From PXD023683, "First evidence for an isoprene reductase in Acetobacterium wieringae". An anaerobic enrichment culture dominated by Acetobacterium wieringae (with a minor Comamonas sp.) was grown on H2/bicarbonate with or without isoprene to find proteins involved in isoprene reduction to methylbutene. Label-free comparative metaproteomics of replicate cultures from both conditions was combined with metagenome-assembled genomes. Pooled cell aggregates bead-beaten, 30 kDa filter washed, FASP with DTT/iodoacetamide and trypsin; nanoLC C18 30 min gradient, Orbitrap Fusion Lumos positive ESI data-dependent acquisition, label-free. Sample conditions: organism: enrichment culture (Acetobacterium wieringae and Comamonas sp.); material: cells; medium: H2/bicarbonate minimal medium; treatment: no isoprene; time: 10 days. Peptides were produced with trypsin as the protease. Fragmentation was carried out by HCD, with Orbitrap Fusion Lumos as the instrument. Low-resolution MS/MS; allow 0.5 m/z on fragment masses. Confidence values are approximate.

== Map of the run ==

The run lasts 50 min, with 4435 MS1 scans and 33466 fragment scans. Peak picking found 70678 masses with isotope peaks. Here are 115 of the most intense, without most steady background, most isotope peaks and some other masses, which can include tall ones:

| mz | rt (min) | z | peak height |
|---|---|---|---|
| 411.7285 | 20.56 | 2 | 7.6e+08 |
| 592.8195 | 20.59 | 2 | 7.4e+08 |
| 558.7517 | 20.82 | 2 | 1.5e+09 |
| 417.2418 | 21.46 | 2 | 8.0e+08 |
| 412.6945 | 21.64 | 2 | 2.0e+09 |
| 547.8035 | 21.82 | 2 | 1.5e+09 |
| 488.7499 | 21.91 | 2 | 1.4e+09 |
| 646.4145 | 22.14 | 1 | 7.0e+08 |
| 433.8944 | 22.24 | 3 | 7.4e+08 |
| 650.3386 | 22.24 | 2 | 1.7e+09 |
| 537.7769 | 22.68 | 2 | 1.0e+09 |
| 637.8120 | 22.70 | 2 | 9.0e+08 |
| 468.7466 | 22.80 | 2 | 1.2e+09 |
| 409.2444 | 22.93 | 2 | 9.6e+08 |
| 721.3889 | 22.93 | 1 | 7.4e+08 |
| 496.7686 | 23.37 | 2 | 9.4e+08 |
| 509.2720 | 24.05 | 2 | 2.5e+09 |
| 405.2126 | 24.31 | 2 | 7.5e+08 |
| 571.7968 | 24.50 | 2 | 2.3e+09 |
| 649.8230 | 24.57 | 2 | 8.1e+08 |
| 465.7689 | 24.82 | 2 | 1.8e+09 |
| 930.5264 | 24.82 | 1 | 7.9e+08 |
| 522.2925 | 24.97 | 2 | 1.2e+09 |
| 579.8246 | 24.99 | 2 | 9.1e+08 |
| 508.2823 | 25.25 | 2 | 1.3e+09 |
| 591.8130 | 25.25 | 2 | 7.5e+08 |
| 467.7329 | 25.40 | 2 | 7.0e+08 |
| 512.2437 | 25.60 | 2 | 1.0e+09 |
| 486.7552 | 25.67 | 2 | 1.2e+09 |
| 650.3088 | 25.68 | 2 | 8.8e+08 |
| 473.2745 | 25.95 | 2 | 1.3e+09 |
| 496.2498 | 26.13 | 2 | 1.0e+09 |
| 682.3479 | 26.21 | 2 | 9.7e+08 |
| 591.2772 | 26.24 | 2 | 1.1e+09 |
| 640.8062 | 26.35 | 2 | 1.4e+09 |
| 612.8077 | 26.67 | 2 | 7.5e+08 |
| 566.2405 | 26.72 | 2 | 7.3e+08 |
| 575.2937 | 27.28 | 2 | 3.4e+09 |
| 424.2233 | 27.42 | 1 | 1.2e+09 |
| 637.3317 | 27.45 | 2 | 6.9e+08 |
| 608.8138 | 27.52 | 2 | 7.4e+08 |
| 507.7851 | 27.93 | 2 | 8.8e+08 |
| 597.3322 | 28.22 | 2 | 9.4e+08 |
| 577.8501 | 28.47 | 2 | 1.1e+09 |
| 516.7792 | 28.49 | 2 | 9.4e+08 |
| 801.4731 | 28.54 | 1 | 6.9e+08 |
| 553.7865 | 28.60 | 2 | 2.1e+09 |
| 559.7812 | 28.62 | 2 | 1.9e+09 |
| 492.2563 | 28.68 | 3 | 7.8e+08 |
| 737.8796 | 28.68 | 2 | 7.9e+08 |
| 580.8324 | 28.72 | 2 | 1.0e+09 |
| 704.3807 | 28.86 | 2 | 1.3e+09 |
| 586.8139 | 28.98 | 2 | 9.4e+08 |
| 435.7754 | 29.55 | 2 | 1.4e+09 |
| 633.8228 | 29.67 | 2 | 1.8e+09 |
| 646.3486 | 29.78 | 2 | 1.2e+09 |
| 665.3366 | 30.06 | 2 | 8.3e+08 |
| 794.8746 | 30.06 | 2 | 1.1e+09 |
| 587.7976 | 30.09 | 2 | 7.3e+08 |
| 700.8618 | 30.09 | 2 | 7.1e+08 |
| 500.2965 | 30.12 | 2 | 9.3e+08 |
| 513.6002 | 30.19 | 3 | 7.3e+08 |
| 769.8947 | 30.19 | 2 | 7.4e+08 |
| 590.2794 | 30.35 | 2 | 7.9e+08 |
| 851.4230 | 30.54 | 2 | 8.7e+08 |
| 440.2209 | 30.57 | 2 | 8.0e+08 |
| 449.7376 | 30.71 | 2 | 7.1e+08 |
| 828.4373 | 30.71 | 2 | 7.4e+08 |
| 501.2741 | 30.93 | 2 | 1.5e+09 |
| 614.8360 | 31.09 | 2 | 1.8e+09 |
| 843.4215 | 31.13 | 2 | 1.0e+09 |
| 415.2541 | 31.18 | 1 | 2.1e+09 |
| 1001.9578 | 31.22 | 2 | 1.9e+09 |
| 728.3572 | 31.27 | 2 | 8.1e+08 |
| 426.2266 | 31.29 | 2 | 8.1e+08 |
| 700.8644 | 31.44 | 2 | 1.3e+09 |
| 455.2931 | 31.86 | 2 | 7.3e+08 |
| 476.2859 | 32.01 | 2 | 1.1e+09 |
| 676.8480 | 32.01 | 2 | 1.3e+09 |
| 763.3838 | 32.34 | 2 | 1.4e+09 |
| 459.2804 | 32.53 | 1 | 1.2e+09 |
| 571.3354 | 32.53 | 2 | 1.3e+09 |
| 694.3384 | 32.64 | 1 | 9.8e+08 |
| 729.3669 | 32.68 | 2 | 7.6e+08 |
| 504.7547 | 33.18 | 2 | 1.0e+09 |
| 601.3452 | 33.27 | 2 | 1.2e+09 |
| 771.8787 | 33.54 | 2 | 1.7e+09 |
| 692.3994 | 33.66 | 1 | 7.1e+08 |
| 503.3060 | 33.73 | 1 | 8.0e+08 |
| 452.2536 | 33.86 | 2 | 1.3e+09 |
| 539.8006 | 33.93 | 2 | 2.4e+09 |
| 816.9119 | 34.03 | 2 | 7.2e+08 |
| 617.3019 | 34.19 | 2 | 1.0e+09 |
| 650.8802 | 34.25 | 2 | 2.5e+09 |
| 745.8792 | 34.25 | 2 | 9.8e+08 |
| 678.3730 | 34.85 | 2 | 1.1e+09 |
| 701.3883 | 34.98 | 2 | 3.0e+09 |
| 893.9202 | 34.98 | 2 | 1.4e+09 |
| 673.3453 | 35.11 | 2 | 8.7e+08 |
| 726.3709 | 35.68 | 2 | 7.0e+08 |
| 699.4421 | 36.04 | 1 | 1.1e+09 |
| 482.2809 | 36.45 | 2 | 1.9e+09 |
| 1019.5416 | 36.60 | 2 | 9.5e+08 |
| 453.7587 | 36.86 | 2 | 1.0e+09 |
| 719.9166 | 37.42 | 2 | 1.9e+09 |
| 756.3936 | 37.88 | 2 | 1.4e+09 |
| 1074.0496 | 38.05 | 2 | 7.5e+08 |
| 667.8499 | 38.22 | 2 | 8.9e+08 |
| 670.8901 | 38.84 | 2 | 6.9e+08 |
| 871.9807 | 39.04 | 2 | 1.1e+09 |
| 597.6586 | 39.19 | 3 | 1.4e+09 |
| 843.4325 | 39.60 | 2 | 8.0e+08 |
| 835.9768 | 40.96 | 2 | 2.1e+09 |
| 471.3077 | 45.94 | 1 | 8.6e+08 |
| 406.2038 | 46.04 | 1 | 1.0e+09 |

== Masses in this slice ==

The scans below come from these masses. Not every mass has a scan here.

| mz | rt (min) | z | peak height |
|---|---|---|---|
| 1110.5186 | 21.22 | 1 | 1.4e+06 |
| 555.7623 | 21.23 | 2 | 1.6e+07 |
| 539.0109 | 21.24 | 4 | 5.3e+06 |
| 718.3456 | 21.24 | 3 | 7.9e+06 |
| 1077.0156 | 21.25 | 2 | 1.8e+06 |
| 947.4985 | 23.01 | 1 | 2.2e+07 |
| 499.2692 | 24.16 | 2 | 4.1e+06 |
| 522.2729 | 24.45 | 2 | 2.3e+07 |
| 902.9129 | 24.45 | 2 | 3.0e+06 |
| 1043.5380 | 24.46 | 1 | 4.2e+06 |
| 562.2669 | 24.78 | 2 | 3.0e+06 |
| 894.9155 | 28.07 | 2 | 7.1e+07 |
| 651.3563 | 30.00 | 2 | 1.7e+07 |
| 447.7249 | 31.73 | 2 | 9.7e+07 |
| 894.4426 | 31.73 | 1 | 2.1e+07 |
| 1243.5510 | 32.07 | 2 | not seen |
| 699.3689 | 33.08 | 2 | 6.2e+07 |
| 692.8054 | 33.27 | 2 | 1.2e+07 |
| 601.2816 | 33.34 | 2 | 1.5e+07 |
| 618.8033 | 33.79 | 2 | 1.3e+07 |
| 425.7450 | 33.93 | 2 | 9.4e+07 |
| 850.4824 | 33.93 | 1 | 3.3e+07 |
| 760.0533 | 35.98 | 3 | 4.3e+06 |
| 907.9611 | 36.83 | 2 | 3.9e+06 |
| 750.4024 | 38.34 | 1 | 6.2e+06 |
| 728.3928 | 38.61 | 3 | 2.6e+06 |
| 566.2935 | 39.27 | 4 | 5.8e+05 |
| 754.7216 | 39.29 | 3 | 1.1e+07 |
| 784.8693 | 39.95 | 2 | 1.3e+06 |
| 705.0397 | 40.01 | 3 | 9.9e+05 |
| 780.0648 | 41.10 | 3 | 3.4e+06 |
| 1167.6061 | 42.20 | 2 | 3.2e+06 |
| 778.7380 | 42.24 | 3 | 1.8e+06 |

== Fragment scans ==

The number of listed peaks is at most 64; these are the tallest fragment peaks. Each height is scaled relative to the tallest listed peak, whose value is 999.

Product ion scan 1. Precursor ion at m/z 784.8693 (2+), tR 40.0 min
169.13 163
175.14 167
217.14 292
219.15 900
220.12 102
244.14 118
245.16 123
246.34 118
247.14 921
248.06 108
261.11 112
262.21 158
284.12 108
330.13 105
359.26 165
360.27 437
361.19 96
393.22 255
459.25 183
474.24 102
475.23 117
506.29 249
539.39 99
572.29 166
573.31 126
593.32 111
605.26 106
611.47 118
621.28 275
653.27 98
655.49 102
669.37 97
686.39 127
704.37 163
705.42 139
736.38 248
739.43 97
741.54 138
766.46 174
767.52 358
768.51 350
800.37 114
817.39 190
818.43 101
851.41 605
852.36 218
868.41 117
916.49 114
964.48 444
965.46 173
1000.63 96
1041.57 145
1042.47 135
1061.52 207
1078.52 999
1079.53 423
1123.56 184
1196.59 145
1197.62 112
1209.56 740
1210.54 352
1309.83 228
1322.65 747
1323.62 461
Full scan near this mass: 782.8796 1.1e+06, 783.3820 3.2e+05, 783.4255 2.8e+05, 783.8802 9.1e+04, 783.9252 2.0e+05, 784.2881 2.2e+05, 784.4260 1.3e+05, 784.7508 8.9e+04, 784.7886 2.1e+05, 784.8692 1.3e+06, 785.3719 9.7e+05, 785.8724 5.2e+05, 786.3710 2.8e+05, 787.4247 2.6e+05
Peak labels: 219.15 -> a2, 244.14 -> y2-H2O, 245.16 -> y2-NH3, 247.14 -> b2, 262.21 -> y2, 360.27 -> b3, 361.19 -> b3 M+1, 393.22 -> y3, 506.29 -> y4, 605.26 -> b5 or y10++, 621.28 -> y5, 736.38 -> y6, 851.41 -> y7, 852.36 -> y7 M+1, 964.48 -> y8, 965.46 -> y8 M+1, 1061.52 -> y9-NH3, 1078.52 -> y9, 1079.53 -> y9 M+1, 1209.56 -> y10, 1210.54 -> y10 M+1, 1322.65 -> y11, 1323.62 -> y11 M+1
Possible peptides:
  FVLMNLDDDIMDK - 99%

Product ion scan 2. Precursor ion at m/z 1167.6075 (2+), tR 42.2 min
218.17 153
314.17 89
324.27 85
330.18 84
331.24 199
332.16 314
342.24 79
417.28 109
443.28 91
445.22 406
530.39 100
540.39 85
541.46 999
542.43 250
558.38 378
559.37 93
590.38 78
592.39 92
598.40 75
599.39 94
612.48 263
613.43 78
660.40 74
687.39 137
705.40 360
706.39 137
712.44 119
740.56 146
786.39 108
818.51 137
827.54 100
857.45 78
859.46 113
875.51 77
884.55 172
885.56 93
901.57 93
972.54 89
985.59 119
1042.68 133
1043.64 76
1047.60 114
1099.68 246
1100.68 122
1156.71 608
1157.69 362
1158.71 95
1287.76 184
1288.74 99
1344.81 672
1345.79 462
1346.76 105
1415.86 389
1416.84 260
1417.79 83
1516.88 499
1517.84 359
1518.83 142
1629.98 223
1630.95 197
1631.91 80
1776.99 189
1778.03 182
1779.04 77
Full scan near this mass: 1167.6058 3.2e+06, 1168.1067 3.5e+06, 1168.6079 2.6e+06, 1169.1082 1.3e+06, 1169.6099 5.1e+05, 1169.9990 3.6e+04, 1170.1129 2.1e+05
Peak labels: 218.17 -> y2, 314.17 -> b3-H2O, 331.24 -> y3, 332.16 -> b3, 417.28 -> a4, 445.22 -> b4, 530.39 -> a5, 540.39 -> b5-H2O, 541.46 -> y5, 542.43 -> y5 M+1, 558.38 -> b5, 559.37 -> b5 M+1, 612.48 -> y6, 613.43 -> y6 M+1, 687.39 -> b6-H2O, 705.40 -> b6, 706.39 -> b6 M+1, 740.56 -> y8, 818.51 -> b7, 827.54 -> y9, 884.55 -> y10, 885.56 -> y10 M+1, 901.57 -> b8-H2O, 972.54 -> b9-H2O, 985.59 -> y11, 1042.68 -> y12, 1043.64 -> y12 M+1, 1047.60 -> b10, 1099.68 -> y13, 1100.68 -> y13 M+1, 1156.71 -> y14, 1157.69 -> y14 M+1, 1287.76 -> y15, 1288.74 -> y15 M+1, 1344.81 -> y16, 1345.79 -> y16 M+1, 1415.86 -> y17, 1416.84 -> y17 M+1, 1516.88 -> y18, 1517.84 -> y18 M+1, 1629.98 -> y19, 1630.95 -> y19 M+1, 1776.99 -> y20, 1778.03 -> y20 M+1
Possible peptides:
  DTDLLFLTAGMGGGTGSGAAPIIAK - 99%

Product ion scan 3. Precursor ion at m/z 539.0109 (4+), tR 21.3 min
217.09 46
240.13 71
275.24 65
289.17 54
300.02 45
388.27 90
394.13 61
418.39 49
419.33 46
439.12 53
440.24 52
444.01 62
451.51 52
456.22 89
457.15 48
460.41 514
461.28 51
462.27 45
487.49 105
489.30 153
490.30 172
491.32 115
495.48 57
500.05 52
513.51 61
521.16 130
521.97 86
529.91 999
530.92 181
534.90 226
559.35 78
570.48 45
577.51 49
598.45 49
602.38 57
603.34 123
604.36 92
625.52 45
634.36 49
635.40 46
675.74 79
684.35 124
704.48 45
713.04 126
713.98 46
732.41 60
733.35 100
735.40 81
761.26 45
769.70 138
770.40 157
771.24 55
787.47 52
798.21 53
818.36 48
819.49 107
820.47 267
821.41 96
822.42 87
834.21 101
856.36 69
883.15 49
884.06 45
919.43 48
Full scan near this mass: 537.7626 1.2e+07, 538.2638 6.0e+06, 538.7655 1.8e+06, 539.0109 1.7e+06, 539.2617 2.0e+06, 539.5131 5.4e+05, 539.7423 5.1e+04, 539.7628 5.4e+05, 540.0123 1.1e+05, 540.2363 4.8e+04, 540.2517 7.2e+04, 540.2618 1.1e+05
Peak labels: 275.24 -> y2, 388.27 -> y3, 487.49 -> y4, 534.90 -> precursor-H2O++++, 559.35 -> b5, 634.36 -> y12++, 684.35 -> b14++ or y13++, 713.04 -> b15++, 769.70 -> y15++ or b16++, 787.47 -> b8, 834.21 -> b17++
Possible peptides:
  KDEADGGNVDHGGDGNQVIKK - 99%

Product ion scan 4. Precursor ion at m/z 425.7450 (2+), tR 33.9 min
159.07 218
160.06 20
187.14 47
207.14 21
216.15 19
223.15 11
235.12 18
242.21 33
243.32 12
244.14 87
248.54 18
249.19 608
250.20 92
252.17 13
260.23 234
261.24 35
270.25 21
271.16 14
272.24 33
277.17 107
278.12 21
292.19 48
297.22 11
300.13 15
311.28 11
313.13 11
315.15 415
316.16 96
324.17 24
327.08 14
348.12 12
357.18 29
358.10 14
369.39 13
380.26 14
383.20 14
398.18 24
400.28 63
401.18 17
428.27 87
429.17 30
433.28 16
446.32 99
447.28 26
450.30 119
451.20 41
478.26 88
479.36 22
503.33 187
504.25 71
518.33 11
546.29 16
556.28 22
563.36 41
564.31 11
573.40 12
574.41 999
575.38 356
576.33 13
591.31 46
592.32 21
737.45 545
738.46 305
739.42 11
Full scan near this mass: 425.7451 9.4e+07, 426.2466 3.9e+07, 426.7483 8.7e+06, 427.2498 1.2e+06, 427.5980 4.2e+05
Peak labels: 159.07 -> imm(W), 242.21 -> y2-H2O, 249.19 -> a2, 260.23 -> y2, 277.17 -> b2, 428.27 -> y3-H2O, 429.17 -> y3-H2O M+1, 446.32 -> y3, 447.28 -> y3 M+1, 503.33 -> y4, 504.25 -> y4 M+1, 563.36 -> a5, 574.41 -> y5, 575.38 -> y5 M+1, 591.31 -> b5, 592.32 -> b5 M+1, 737.45 -> y6, 738.46 -> y6 M+1
Possible peptides:
  LYAGWLK - 95%

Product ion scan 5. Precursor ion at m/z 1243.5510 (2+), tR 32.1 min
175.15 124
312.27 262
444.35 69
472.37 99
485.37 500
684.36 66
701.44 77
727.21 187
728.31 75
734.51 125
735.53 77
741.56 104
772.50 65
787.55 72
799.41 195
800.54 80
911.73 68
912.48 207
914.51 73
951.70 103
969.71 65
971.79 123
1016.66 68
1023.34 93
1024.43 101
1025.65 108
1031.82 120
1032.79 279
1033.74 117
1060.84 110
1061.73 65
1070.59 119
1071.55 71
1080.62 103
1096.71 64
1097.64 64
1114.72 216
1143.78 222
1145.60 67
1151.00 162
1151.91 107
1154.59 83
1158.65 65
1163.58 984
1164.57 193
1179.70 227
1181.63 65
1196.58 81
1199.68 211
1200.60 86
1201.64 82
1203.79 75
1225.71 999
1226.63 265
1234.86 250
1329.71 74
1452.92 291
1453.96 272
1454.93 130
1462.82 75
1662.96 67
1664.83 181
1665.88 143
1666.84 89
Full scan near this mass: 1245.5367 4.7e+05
Peak labels: 175.15 -> y1, 312.27 -> y2, 772.50 -> a7, 787.55 -> y6, 914.51 -> b8, 969.71 -> y16++, 1070.59 -> y9, 1071.55 -> y9 M+1, 1158.65 -> b10, 1181.63 -> y10-H2O, 1199.68 -> y10 or y20++
Possible peptides:
  SLAYIDHNMLQEGPENMDDHR selected as M+1 - 85%

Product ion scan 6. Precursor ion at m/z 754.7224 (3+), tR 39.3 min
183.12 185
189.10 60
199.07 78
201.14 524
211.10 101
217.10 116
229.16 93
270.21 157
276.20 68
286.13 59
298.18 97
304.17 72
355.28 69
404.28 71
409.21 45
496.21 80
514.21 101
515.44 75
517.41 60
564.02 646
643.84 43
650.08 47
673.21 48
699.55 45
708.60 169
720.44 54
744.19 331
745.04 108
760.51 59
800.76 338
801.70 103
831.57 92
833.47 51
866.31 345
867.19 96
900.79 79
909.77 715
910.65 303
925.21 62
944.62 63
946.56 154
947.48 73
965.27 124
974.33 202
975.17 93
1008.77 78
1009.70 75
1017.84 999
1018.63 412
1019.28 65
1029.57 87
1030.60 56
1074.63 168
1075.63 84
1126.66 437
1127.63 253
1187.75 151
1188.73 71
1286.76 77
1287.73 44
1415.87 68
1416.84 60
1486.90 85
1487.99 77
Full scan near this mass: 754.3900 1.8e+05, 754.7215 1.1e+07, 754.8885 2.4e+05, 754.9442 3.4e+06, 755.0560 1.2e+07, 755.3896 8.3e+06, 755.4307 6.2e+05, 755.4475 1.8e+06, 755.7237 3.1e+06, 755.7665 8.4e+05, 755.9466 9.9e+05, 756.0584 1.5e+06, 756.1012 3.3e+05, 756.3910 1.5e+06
Peak labels: 201.14 -> a2, 211.10 -> b2-H2O, 229.16 -> b2, 276.20 -> y2, 298.18 -> b3-H2O, 404.28 -> y3, 514.21 -> b5-H2O, 517.41 -> y4, 699.55 -> y12-H2O++, 708.60 -> y12++, 744.19 -> y13++, 760.51 -> y6, 800.76 -> y14++, 831.57 -> y7, 866.31 -> y15++, 909.77 -> y16++, 946.56 -> y8, 947.48 -> y8 M+1, 965.27 -> y17-H2O++, 974.33 -> y17++, 1008.77 -> y18-H2O++, 1017.84 -> y18++, 1074.63 -> y9, 1187.75 -> y10, 1286.76 -> y11, 1287.73 -> y11 M+1, 1415.87 -> y12, 1416.84 -> y12 M+1, 1486.90 -> y13, 1487.99 -> y13 M+1
Possible peptides:
  EVSESMLAEVLKDANELKEK - 99%

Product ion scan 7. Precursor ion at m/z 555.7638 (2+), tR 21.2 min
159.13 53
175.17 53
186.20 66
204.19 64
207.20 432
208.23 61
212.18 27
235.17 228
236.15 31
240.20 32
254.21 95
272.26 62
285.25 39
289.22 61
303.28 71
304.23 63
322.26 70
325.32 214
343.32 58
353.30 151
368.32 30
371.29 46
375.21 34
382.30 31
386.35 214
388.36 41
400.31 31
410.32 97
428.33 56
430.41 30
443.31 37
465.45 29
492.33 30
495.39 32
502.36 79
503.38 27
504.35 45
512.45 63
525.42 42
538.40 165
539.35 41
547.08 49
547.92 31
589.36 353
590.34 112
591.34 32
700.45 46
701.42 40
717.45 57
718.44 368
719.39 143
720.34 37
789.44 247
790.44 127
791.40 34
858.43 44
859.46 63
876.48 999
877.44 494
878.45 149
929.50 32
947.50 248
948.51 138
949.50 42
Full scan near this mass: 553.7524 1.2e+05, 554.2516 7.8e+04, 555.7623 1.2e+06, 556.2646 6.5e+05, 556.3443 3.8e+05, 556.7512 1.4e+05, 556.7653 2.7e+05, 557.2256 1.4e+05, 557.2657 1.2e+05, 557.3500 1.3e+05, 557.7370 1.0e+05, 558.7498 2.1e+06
Peak labels: 175.17 -> y1, 207.20 -> a2, 235.17 -> b2, 272.26 -> y2-NH3, 289.22 -> y2, 322.26 -> b3, 371.29 -> y3-NH3, 375.21 -> b4-H2O, 386.35 -> y7-H2O++, 388.36 -> y3, 502.36 -> y4, 503.38 -> y4 M+1, 504.35 -> b5-H2O, 589.36 -> y5, 590.34 -> y5 M+1, 700.45 -> y6-H2O, 718.44 -> y6, 719.39 -> y6 M+1, 789.44 -> y7, 790.44 -> y7 M+1, 858.43 -> y8-H2O, 859.46 -> y8-NH3, 876.48 -> y8, 877.44 -> y8 M+1, 929.50 -> y9-H2O, 947.50 -> y9, 948.51 -> y9 M+1
Possible peptides:
  YASAESNVNR - 99%

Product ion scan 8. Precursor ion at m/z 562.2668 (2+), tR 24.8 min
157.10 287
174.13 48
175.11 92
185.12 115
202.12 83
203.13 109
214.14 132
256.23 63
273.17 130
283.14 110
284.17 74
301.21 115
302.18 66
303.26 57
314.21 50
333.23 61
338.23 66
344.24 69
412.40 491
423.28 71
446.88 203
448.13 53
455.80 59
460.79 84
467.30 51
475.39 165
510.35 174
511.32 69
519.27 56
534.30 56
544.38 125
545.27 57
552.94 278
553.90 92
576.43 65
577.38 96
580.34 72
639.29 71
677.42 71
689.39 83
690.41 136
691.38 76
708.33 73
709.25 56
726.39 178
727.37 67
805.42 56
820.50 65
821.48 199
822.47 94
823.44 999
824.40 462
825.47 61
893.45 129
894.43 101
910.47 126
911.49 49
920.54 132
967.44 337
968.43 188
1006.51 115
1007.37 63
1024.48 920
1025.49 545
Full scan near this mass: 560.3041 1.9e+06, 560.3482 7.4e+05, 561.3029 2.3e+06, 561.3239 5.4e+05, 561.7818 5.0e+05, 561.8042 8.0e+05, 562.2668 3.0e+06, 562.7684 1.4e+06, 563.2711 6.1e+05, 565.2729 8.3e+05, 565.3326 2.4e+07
Peak labels: 157.10 -> b2, 214.14 -> b3, 273.17 -> a4, 283.14 -> b4-H2O, 301.21 -> b4, 412.40 -> y7++, 423.28 -> y3, 446.88 -> y8-H2O++, 455.80 -> y8++, 467.30 -> b6-H2O, 475.39 -> y9-H2O++, 510.35 -> y4, 511.32 -> y4 M+1, 639.29 -> y5, 708.33 -> y6-H2O, 726.39 -> y6, 727.37 -> y6 M+1, 805.42 -> y7-H2O, 820.50 -> a9, 823.44 -> y7, 824.40 -> y7 M+1, 893.45 -> y8-NH3, 910.47 -> y8, 911.49 -> y8 M+1, 967.44 -> y9, 968.43 -> y9 M+1, 1006.51 -> y10-H2O, 1007.37 -> y10-H2O M+1, 1024.48 -> y10, 1025.49 -> y10 M+1
Possible peptides:
  VGGSPSESFEK - 99%

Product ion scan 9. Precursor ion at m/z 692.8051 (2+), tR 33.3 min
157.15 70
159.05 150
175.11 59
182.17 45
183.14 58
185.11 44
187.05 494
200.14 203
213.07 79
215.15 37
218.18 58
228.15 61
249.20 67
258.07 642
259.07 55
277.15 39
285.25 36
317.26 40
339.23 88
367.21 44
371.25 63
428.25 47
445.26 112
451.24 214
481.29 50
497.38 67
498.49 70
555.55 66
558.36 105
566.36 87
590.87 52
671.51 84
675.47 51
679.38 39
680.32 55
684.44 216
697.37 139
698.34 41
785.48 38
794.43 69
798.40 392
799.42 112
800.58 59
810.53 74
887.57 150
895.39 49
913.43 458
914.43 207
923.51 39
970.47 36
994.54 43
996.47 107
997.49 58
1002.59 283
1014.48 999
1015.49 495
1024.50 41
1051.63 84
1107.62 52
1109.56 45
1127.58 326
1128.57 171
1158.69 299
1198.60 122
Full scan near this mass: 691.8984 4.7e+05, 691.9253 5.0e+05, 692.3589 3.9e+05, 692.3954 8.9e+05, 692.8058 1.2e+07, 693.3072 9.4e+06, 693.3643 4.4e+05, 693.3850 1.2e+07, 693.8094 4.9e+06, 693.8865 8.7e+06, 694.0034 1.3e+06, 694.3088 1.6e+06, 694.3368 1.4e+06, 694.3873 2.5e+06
Peak labels: 157.15 -> y1-H2O, 159.05 -> a2, 175.11 -> y1, 187.05 -> b2, 258.07 -> b3, 371.25 -> b4, 451.24 -> y3, 566.36 -> y4, 679.38 -> y5-H2O, 680.32 -> y5-NH3, 697.37 -> y5, 698.34 -> y5 M+1, 798.40 -> y6, 799.42 -> y6 M+1, 895.39 -> y7-H2O, 913.43 -> y7, 914.43 -> y7 M+1, 996.47 -> y8-H2O, 1014.48 -> y8, 1015.49 -> y8 M+1, 1109.56 -> y9-H2O, 1127.58 -> y9, 1128.57 -> y9 M+1, 1198.60 -> y10
Possible peptides:
  DAALTDTMDFER - 99%

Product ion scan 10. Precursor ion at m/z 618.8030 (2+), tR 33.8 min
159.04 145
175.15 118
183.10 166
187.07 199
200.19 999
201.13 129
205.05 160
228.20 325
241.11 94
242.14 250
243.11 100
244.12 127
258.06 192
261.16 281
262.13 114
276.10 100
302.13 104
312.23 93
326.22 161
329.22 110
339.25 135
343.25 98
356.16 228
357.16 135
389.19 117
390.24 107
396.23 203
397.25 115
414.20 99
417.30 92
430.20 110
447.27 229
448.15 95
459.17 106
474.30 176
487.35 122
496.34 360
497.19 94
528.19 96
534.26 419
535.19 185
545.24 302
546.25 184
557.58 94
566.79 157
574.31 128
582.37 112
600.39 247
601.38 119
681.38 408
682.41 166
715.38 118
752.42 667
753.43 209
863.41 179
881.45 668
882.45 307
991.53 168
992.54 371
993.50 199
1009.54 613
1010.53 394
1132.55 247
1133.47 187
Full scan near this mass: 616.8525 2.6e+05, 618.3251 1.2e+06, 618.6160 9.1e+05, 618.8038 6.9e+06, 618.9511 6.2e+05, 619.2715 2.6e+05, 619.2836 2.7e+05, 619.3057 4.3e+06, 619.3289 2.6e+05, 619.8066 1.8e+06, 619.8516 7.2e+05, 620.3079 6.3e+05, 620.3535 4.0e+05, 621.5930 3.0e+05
Peak labels: 159.04 -> imm(W), 200.19 -> a2, 228.20 -> b2, 244.12 -> y2-NH3, 261.16 -> y2, 339.25 -> b3-NH3, 356.16 -> b3, 430.20 -> y3-NH3, 447.27 -> y3, 448.15 -> y3 M+1, 534.26 -> y4, 535.19 -> y4 M+1, 681.38 -> y5, 682.41 -> y5 M+1, 752.42 -> y6, 753.43 -> y6 M+1, 863.41 -> y7-H2O, 881.45 -> y7, 882.45 -> y7 M+1, 991.53 -> y8-H2O, 1009.54 -> y8, 1010.53 -> y8 M+1
Possible peptides:
  NLQEAFSWNK - 99%

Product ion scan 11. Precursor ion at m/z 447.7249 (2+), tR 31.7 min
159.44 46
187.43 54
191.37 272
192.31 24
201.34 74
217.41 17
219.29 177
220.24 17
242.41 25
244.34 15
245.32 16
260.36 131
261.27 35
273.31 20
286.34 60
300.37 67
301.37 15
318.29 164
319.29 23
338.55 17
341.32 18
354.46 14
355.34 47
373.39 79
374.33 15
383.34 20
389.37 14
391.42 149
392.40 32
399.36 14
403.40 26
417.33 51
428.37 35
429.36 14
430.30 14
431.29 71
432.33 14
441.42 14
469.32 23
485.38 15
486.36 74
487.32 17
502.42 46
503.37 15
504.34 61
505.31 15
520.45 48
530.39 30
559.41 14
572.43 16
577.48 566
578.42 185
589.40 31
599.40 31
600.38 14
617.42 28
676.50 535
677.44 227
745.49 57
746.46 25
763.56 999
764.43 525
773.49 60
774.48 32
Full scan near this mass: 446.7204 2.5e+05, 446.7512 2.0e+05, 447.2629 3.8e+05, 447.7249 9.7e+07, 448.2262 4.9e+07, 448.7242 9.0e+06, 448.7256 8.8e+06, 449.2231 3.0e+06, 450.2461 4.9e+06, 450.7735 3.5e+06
Peak labels: 191.37 -> a2, 201.34 -> b2-H2O, 219.29 -> b2, 242.41 -> y2-H2O, 260.36 -> y2, 300.37 -> b3-H2O, 318.29 -> b3, 391.42 -> y3, 392.40 -> y3 M+1, 486.36 -> b5-H2O, 487.32 -> b5-H2O M+1, 502.42 -> y4-H2O, 504.34 -> b5, 505.31 -> b5 M+1, 520.45 -> y4, 577.48 -> y5, 578.42 -> y5 M+1, 617.42 -> b6-H2O, 676.50 -> y6, 677.44 -> y6 M+1, 745.49 -> y7-H2O, 763.56 -> y7, 764.43 -> y7 M+1
Possible peptides:
  MSVGEMLK - 99%

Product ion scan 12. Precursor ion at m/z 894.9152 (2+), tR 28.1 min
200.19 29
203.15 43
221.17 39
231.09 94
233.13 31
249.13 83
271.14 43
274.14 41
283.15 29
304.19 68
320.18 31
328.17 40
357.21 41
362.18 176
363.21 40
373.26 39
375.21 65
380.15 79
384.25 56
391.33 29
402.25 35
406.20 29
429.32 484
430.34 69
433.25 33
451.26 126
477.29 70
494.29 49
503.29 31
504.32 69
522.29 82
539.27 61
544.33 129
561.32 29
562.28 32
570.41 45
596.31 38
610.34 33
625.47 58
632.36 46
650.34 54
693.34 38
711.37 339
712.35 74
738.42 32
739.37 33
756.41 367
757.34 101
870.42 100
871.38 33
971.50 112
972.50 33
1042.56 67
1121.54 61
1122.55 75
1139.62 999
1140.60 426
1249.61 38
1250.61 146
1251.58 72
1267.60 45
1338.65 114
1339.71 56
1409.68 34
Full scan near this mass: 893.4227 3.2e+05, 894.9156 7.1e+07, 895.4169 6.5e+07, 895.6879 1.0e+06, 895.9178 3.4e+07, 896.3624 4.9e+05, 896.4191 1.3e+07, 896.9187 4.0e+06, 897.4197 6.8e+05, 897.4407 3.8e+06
Peak labels: 200.19 -> y2-H2O, 221.17 -> a2, 231.09 -> b2-H2O, 249.13 -> b2, 362.18 -> b3-H2O, 380.15 -> b3, 429.32 -> y4, 430.34 -> y4 M+1, 433.25 -> b4-H2O, 451.26 -> b4, 494.29 -> a5, 504.32 -> b5-H2O, 522.29 -> b5, 544.33 -> y5, 570.41 -> y11++, 632.36 -> b6-H2O, 650.34 -> b6, 738.42 -> y7-H2O, 739.37 -> y7-NH3, 756.41 -> y7, 757.34 -> y7 M+1, 870.42 -> y8, 871.38 -> y8 M+1, 971.50 -> y9, 972.50 -> y9 M+1, 1042.56 -> y10, 1121.54 -> y11-H2O, 1122.55 -> y11-NH3, 1139.62 -> y11, 1140.60 -> y11 M+1, 1249.61 -> y12-H2O, 1250.61 -> y12-NH3, 1251.58 -> y12-NH3 M+1, 1267.60 -> y12, 1338.65 -> y13, 1339.71 -> y13 M+1, 1409.68 -> y14
Possible peptides:
  FTMAAQPATNPDDPNAK - 99%

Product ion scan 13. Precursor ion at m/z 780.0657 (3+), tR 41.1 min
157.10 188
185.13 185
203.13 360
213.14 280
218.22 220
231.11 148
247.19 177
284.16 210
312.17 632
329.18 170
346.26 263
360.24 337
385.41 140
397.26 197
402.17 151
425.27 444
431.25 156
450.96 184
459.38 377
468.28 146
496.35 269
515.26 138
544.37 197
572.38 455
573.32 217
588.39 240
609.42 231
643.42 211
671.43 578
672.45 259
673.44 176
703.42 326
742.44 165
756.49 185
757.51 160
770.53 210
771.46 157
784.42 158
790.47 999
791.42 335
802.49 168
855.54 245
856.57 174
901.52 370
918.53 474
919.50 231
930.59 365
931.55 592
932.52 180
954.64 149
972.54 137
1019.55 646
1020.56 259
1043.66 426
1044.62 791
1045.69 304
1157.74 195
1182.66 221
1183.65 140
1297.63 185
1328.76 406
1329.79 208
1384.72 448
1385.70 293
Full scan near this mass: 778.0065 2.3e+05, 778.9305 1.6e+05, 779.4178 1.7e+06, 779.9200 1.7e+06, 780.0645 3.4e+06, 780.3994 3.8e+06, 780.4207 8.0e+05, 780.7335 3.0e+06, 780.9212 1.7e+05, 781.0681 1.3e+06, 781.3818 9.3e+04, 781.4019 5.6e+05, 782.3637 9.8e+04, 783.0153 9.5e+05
Peak labels: 185.13 -> b2, 218.22 -> y2, 329.18 -> y3-NH3, 346.26 -> y3, 397.26 -> b4, 459.38 -> y4, 496.35 -> b5, 588.39 -> y5, 609.42 -> b6, 703.42 -> y6, 742.44 -> y13++, 756.49 -> b7, 790.47 -> y7, 791.42 -> y7 M+1, 855.54 -> b8, 856.57 -> b8 M+1, 901.52 -> y8-NH3, 918.53 -> y8, 919.50 -> y8 M+1, 931.55 -> b17-H2O++, 954.64 -> b9, 1019.55 -> y9, 1020.56 -> y9 M+1, 1182.66 -> y10, 1183.65 -> y10 M+1, 1297.63 -> y11, 1384.72 -> y12, 1385.70 -> y12 M+1
Possible peptides:
  LAPDVIFVVSDYTQSDELQAK - 99%

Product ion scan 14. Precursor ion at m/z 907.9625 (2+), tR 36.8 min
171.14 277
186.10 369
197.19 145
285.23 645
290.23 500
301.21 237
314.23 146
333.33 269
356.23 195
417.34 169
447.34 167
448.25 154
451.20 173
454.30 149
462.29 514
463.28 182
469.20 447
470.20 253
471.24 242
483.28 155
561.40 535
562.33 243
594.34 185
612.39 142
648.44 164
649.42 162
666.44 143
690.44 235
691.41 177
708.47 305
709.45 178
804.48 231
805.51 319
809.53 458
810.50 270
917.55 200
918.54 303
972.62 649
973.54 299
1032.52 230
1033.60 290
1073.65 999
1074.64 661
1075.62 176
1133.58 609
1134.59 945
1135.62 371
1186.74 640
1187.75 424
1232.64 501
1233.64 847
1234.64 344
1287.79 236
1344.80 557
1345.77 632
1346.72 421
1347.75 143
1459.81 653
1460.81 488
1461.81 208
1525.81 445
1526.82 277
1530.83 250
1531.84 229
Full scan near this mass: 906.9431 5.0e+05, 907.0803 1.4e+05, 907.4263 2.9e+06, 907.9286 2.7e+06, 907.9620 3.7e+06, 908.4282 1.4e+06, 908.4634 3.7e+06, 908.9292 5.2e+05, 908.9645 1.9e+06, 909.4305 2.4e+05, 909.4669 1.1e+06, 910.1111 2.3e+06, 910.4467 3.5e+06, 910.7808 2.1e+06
Peak labels: 171.14 -> b2, 285.23 -> b3, 333.33 -> y3, 356.23 -> b4, 454.30 -> b5-NH3, 462.29 -> y4, 463.28 -> y4 M+1, 561.40 -> y5, 562.33 -> y5 M+1, 612.39 -> b7-NH3, 690.44 -> y6-H2O, 708.47 -> y6, 709.45 -> y6 M+1, 809.53 -> y7, 810.50 -> y7 M+1, 972.62 -> y8, 973.54 -> y8 M+1, 1073.65 -> y9, 1074.64 -> y9 M+1, 1186.74 -> y10, 1187.75 -> y10 M+1, 1287.79 -> y11, 1344.80 -> y12, 1459.81 -> y13, 1460.81 -> y13 M+1, 1530.83 -> y14, 1531.84 -> y14 M+1
Possible peptides:
  AVNADGTLTYTFVESVK - 99%

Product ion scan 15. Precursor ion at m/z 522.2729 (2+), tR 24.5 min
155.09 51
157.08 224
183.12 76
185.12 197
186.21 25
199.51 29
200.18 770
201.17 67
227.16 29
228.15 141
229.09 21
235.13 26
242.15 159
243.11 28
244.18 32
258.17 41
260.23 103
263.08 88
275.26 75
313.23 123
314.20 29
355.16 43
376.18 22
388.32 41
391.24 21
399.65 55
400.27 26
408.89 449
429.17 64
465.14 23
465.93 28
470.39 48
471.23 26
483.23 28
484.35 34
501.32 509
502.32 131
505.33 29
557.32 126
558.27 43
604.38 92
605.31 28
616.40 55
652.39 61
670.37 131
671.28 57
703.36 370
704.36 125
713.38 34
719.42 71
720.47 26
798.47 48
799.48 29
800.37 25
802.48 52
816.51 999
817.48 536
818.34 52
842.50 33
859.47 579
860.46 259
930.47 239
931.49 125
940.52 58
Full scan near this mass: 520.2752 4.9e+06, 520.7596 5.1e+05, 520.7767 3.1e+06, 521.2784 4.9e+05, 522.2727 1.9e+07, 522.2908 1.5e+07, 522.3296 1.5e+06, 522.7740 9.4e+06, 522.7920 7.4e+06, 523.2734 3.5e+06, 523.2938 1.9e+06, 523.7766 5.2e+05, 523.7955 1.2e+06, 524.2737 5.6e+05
Peak labels: 157.08 -> a2, 185.12 -> b2, 242.15 -> b3, 258.17 -> y2-NH3, 275.26 -> y2, 313.23 -> a4, 400.27 -> a5, 483.23 -> y4-H2O, 484.35 -> y4-NH3, 501.32 -> y4, 502.32 -> y4 M+1, 616.40 -> y5, 703.36 -> y6, 704.36 -> y6 M+1, 802.48 -> y7, 842.50 -> y8-NH3, 859.47 -> y8, 860.46 -> y8 M+1, 930.47 -> y9, 931.49 -> y9 M+1
Possible peptides:
  LAGVSDPEQK - 95%

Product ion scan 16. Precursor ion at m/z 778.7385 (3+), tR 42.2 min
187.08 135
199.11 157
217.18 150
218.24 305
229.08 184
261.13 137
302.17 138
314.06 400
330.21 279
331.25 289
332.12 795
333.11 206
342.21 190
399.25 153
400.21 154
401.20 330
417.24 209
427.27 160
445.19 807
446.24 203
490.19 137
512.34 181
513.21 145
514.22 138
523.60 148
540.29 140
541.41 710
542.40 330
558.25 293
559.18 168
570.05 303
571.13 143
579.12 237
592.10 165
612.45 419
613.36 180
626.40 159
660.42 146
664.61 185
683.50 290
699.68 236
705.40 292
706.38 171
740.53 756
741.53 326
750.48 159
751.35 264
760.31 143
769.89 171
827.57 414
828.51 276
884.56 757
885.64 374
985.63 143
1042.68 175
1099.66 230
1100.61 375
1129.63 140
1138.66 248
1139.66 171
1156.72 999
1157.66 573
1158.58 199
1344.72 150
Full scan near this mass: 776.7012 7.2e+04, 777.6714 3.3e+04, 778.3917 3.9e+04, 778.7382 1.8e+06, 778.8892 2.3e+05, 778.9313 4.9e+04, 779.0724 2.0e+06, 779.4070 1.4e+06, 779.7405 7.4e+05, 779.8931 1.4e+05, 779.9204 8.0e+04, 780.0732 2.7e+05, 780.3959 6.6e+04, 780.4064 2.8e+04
The same neutral mass as scan 2, at another charge and at about the same time. The peaks in common include that scan's y8, y9, y10, y11, y12, y13, y14 and y16.
Peak labels: 199.11 -> b2-H2O, 217.18 -> b2, 218.24 -> y2, 331.25 -> y3, 332.12 -> b3, 417.24 -> a4, 427.27 -> b4-H2O, 445.19 -> b4, 446.24 -> b4 M+1, 540.29 -> b5-H2O, 541.41 -> y5, 542.40 -> y5 M+1, 558.25 -> b5, 570.05 -> y14-H2O++, 579.12 -> y14++, 612.45 -> y6, 613.36 -> y6 M+1, 683.50 -> y7, 705.40 -> b6, 706.38 -> b6 M+1, 740.53 -> y8, 741.53 -> y8 M+1, 827.57 -> y9, 828.51 -> y9 M+1, 884.56 -> y10, 885.64 -> y10 M+1, 985.63 -> y11, 1042.68 -> y12, 1099.66 -> y13, 1138.66 -> y14-H2O, 1139.66 -> y14-H2O M+1, 1156.72 -> y14, 1157.66 -> y14 M+1, 1344.72 -> y16
Possible peptides:
  DTDLLFLTAGMGGGTGSGAAPIIAK - 99%

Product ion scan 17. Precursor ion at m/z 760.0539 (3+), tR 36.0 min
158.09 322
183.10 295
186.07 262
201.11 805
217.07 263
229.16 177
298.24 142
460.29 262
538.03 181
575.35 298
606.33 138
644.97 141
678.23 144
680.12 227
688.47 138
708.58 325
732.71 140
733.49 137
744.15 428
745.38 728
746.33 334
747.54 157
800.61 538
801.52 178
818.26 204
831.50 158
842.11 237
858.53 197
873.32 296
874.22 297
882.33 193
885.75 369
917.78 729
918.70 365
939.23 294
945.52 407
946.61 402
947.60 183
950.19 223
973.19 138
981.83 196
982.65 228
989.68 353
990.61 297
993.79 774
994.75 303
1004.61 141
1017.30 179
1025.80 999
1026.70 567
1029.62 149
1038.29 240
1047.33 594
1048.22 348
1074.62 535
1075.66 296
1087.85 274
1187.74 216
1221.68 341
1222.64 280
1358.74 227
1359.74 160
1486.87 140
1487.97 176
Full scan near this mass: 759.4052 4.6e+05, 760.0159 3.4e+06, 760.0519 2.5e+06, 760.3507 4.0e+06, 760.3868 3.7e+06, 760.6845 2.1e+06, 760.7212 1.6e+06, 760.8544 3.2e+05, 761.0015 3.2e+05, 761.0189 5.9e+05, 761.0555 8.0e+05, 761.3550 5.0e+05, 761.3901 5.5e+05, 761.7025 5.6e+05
Against scan 6, the neutral mass is about 15.99 Da heavier. Recurring here: scan 6's b2, y7, y9, y10, y12++, y13, y13++ and y14++. Shifted by that mass, divided by the ion's charge: scan 6's y15++ to 874.22, y16++ to 917.78, y18++ to 1025.80.
Peak labels: 201.11 -> a2, 229.16 -> b2, 298.24 -> b3-H2O, 708.58 -> y12++, 744.15 -> y13++, 800.61 -> y14++, 831.50 -> y7, 874.22 -> y15++, 917.78 -> y16++, 973.19 -> y17-H2O++, 981.83 -> y17++, 1025.80 -> y18++, 1074.62 -> y9, 1075.66 -> y9 M+1, 1187.74 -> y10, 1486.87 -> y13
Possible peptides:
  EVSESM[Oxidation]LAEVLKDANELKEK - 99%

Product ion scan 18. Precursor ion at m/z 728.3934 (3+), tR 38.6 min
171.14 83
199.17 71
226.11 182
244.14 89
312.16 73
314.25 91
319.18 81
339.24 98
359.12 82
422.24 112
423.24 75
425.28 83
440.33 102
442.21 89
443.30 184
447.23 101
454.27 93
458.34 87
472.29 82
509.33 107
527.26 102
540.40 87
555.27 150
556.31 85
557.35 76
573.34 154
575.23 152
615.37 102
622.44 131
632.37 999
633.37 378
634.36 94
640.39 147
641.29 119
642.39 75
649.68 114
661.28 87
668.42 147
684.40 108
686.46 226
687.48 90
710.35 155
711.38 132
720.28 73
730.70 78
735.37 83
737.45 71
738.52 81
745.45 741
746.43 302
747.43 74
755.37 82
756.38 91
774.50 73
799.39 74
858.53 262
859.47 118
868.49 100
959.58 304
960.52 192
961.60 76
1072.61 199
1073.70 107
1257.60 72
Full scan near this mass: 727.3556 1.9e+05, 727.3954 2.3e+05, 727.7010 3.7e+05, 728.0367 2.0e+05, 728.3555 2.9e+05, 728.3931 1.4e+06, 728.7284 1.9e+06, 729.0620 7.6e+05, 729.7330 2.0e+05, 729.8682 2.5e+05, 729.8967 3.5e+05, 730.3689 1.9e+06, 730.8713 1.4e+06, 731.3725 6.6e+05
Peak labels: 244.14 -> y2-H2O, 319.18 -> y3, 339.24 -> b3-H2O, 447.23 -> y4, 454.27 -> b4-H2O, 472.29 -> b4, 555.27 -> b5-H2O, 573.34 -> b5, 575.23 -> y5, 615.37 -> y6-NH3, 632.37 -> y6, 633.37 -> y6 M+1, 640.39 -> y12-H2O++, 649.68 -> y12++, 668.42 -> b6-H2O, 686.46 -> b6, 687.48 -> b6 M+1, 720.28 -> b13++, 745.45 -> y7, 746.43 -> y7 M+1, 799.39 -> b7, 858.53 -> y8, 859.47 -> y8 M+1, 868.49 -> b8-H2O, 959.58 -> y9, 960.52 -> y9 M+1, 1072.61 -> y10, 1073.70 -> y10 M+1
Possible peptides:
  IDQDTIISPQLTLLGQQGSR - 99%

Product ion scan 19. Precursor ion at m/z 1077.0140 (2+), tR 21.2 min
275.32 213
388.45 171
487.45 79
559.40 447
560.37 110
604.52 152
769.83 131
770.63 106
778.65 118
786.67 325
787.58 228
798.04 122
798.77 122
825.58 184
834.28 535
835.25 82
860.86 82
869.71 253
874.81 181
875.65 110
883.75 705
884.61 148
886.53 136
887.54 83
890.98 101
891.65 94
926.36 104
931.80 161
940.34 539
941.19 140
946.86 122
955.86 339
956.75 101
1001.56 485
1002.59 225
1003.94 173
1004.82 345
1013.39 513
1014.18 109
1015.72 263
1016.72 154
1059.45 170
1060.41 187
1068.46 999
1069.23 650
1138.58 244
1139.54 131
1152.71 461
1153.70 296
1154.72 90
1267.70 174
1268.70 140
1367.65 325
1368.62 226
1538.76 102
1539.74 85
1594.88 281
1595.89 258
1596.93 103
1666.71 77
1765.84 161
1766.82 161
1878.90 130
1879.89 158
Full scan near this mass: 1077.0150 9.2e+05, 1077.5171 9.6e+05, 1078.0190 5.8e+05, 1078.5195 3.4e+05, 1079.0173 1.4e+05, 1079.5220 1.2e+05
The same neutral mass as scan 3, at another charge and at about the same time. The peaks in common include that scan's b5, b17++, y2, y3 and y4.
Peak labels: 275.32 -> y2, 388.45 -> y3, 487.45 -> y4, 559.40 -> b5, 560.37 -> b5 M+1, 769.83 -> y15++ or b16++, 786.67 -> y7, 798.04 -> y16++, 834.28 -> b17++, 883.75 -> b18++, 886.53 -> b9, 887.54 -> b9 M+1, 890.98 -> y18++, 940.34 -> b19++, 955.86 -> y19++, 1001.56 -> b10, 1002.59 -> b10 M+1, 1013.39 -> y20++, 1015.72 -> y10, 1016.72 -> y10 M+1, 1068.46 -> precursor-H2O++, 1138.58 -> b11, 1139.54 -> b11 M+1, 1152.71 -> y11, 1153.70 -> y11 M+1, 1267.70 -> y12, 1268.70 -> y12 M+1, 1367.65 -> b14, 1368.62 -> b14 M+1, 1538.76 -> b16, 1539.74 -> b16 M+1, 1594.88 -> y16, 1595.89 -> y16 M+1, 1666.71 -> b17, 1765.84 -> b18, 1766.82 -> b18 M+1, 1878.90 -> b19, 1879.89 -> b19 M+1
Possible peptides:
  KDEADGGNVDHGGDGNQVIKK - 99%

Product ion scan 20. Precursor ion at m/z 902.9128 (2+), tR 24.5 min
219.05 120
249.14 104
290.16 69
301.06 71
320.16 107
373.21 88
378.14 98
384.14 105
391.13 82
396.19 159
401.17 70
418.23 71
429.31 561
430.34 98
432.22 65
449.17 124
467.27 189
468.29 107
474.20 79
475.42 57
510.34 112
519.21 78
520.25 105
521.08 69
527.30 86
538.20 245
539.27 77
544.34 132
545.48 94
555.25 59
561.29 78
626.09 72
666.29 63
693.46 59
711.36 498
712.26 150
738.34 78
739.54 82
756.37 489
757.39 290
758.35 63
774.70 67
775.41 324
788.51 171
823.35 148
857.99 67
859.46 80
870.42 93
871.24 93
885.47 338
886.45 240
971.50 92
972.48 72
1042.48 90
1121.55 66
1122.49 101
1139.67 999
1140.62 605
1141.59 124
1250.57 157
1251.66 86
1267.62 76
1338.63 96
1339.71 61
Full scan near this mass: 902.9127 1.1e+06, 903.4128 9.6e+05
Relative to scan 12, this peptide measures about 16.00 Da heavier. Shared peaks include scan 12's y5, y7, y8, y9, y10, y11, y12 and y13. Moved by the same mass: scan 12's b3 to 396.19, b4 to 467.27, b5 to 538.20, b6 to 666.29.
Peak labels: 249.14 -> b2, 378.14 -> b3-H2O, 396.19 -> b3, 429.31 -> y4, 430.34 -> y4 M+1, 449.17 -> b4-H2O, 467.27 -> b4, 510.34 -> a5, 520.25 -> b5-H2O, 527.30 -> y5-NH3, 538.20 -> b5, 539.27 -> b5 M+1, 544.34 -> y5, 561.29 -> y11-H2O++, 666.29 -> b6, 738.34 -> y7-H2O, 756.37 -> y7, 757.39 -> y7 M+1, 870.42 -> y8, 971.50 -> y9, 972.48 -> y9 M+1, 1042.48 -> y10, 1121.55 -> y11-H2O, 1122.49 -> y11-NH3, 1139.67 -> y11, 1140.62 -> y11 M+1, 1250.57 -> y12-NH3, 1251.66 -> y12-NH3 M+1, 1267.62 -> y12, 1338.63 -> y13, 1339.71 -> y13 M+1
Possible peptides:
  FTM[Oxidation]AAQPATNPDDPNAK - 99%

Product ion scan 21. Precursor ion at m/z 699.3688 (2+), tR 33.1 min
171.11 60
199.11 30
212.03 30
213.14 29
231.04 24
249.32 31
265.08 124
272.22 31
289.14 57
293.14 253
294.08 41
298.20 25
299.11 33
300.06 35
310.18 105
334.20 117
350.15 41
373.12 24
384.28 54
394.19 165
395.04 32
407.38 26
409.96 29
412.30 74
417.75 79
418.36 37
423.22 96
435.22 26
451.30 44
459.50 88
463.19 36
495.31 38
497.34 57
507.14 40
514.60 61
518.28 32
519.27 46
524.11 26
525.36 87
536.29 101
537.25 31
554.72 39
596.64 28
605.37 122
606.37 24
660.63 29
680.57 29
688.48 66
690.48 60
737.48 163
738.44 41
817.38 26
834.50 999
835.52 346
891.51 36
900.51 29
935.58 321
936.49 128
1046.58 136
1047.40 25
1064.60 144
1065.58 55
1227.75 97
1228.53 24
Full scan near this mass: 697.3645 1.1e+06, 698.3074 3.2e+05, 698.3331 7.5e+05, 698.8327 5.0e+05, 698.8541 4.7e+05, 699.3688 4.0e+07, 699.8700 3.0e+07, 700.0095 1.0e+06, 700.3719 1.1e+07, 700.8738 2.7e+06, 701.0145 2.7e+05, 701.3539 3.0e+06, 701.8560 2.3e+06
Peak labels: 171.11 -> b2, 293.14 -> y2-NH3, 310.18 -> y2, 334.20 -> b3, 417.75 -> y8++, 423.22 -> y3, 435.22 -> a4, 459.50 -> y9-H2O++, 463.19 -> b4, 518.28 -> y4-H2O, 519.27 -> y4-NH3, 536.29 -> y4 or a5, 605.37 -> y5-H2O or y11-H2O++, 680.57 -> y6, 737.48 -> y7, 738.44 -> y7 M+1, 817.38 -> y8-NH3, 834.50 -> y8, 835.52 -> y8 M+1, 935.58 -> y9, 936.49 -> y9 M+1, 1046.58 -> y10-H2O, 1047.40 -> y10-H2O M+1, 1064.60 -> y10, 1065.58 -> y10 M+1, 1227.75 -> y11
Possible peptides:
  GIYETPGGSILYK - 99%

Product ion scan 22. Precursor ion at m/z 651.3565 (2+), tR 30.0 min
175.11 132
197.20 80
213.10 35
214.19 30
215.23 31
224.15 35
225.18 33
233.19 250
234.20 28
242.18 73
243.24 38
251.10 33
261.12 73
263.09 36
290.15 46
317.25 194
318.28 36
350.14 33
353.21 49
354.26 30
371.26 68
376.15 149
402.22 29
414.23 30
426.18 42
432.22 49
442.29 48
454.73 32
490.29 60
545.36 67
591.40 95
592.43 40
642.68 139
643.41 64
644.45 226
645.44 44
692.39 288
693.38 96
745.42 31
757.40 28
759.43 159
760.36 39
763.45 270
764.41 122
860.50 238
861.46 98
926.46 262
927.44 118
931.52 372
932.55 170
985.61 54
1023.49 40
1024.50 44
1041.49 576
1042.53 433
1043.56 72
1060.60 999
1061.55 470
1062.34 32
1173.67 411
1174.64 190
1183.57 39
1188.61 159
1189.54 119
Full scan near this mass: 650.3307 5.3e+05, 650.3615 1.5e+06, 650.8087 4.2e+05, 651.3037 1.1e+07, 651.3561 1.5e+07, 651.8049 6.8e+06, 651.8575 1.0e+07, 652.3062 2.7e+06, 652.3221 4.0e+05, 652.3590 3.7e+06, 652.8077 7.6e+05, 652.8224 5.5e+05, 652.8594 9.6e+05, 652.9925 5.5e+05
Peak labels: 175.11 -> y1, 224.15 -> b2-H2O, 242.18 -> b2, 317.25 -> y3, 353.21 -> b3-H2O, 371.26 -> b3, 432.22 -> y4, 442.29 -> b4, 545.36 -> y5, 642.68 -> precursor-H2O++, 644.45 -> y6, 645.44 -> y6 M+1, 757.40 -> b7, 759.43 -> y7, 760.36 -> y7 M+1, 860.50 -> y8, 861.46 -> y8 M+1, 931.52 -> y9, 932.55 -> y9 M+1, 985.61 -> b9, 1060.60 -> y10, 1061.55 -> y10 M+1, 1173.67 -> y11, 1174.64 -> y11 M+1
Possible peptides:
  KIEATDVLDAAR - 99%

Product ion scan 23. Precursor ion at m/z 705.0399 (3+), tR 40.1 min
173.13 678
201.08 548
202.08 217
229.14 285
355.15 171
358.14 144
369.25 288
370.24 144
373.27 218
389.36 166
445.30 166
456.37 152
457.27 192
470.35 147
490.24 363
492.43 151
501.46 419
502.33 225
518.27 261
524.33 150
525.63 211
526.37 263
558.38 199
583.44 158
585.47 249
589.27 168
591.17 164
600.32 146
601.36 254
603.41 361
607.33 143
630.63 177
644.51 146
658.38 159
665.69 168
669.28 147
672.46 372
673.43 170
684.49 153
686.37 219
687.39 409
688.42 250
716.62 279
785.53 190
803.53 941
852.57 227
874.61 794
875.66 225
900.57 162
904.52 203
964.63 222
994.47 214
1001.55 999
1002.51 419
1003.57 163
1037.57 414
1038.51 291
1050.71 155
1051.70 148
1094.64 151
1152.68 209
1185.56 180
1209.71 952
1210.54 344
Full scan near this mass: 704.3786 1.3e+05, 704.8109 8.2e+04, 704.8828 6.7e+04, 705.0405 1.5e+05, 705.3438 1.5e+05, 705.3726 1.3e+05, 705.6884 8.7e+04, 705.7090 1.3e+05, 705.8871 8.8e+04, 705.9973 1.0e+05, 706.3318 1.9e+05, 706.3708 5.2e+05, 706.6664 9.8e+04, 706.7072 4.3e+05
Peak labels: 201.08 -> a2, 229.14 -> b2, 369.25 -> y3, 501.46 -> y9++, 684.49 -> y6, 716.62 -> y13++, 900.57 -> a9, 904.52 -> y8, 1001.55 -> y9, 1002.51 -> y9 M+1, 1094.64 -> b11-H2O, 1185.56 -> y11, 1209.71 -> b12, 1210.54 -> b12 M+1
Possible peptides:
  EVVPGSLFVAIPGYVTDGHR - 90%

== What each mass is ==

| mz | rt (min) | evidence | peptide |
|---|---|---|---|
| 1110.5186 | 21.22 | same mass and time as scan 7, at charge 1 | YASAESNVNR |
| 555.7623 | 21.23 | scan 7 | YASAESNVNR |
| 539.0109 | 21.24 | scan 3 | KDEADGGNVDHGGDGNQVIKK |
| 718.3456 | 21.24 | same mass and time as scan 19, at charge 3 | KDEADGGNVDHGGDGNQVIKK |
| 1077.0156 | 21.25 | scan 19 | KDEADGGNVDHGGDGNQVIKK |
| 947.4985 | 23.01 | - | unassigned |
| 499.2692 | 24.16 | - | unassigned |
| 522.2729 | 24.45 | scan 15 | LAGVSDPEQK |
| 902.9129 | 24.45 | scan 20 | FTM[Oxidation]AAQPATNPDDPNAK |
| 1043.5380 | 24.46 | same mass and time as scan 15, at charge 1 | LAGVSDPEQK |
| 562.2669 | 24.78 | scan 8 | VGGSPSESFEK |
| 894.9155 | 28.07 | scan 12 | FTMAAQPATNPDDPNAK |
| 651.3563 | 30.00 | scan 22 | KIEATDVLDAAR |
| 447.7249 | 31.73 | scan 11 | MSVGEMLK |
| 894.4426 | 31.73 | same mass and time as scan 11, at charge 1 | MSVGEMLK |
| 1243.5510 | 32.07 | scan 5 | SLAYIDHNMLQEGPENMDDHR selected as M+1 |
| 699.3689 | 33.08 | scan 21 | GIYETPGGSILYK |
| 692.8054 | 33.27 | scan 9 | DAALTDTMDFER |
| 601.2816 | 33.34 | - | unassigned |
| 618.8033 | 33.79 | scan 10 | NLQEAFSWNK |
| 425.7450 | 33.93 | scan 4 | LYAGWLK |
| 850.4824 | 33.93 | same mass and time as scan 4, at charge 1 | LYAGWLK |
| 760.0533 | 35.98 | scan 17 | EVSESM[Oxidation]LAEVLKDANELKEK |
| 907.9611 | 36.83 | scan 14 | AVNADGTLTYTFVESVK |
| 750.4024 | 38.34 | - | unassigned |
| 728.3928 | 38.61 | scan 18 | IDQDTIISPQLTLLGQQGSR |
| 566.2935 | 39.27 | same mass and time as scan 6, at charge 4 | EVSESMLAEVLKDANELKEK |
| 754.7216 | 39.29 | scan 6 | EVSESMLAEVLKDANELKEK |
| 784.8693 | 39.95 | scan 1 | FVLMNLDDDIMDK |
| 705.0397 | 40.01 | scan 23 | EVVPGSLFVAIPGYVTDGHR |
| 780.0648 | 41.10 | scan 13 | LAPDVIFVVSDYTQSDELQAK |
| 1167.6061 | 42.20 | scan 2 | DTDLLFLTAGMGGGTGSGAAPIIAK |
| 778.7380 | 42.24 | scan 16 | DTDLLFLTAGMGGGTGSGAAPIIAK |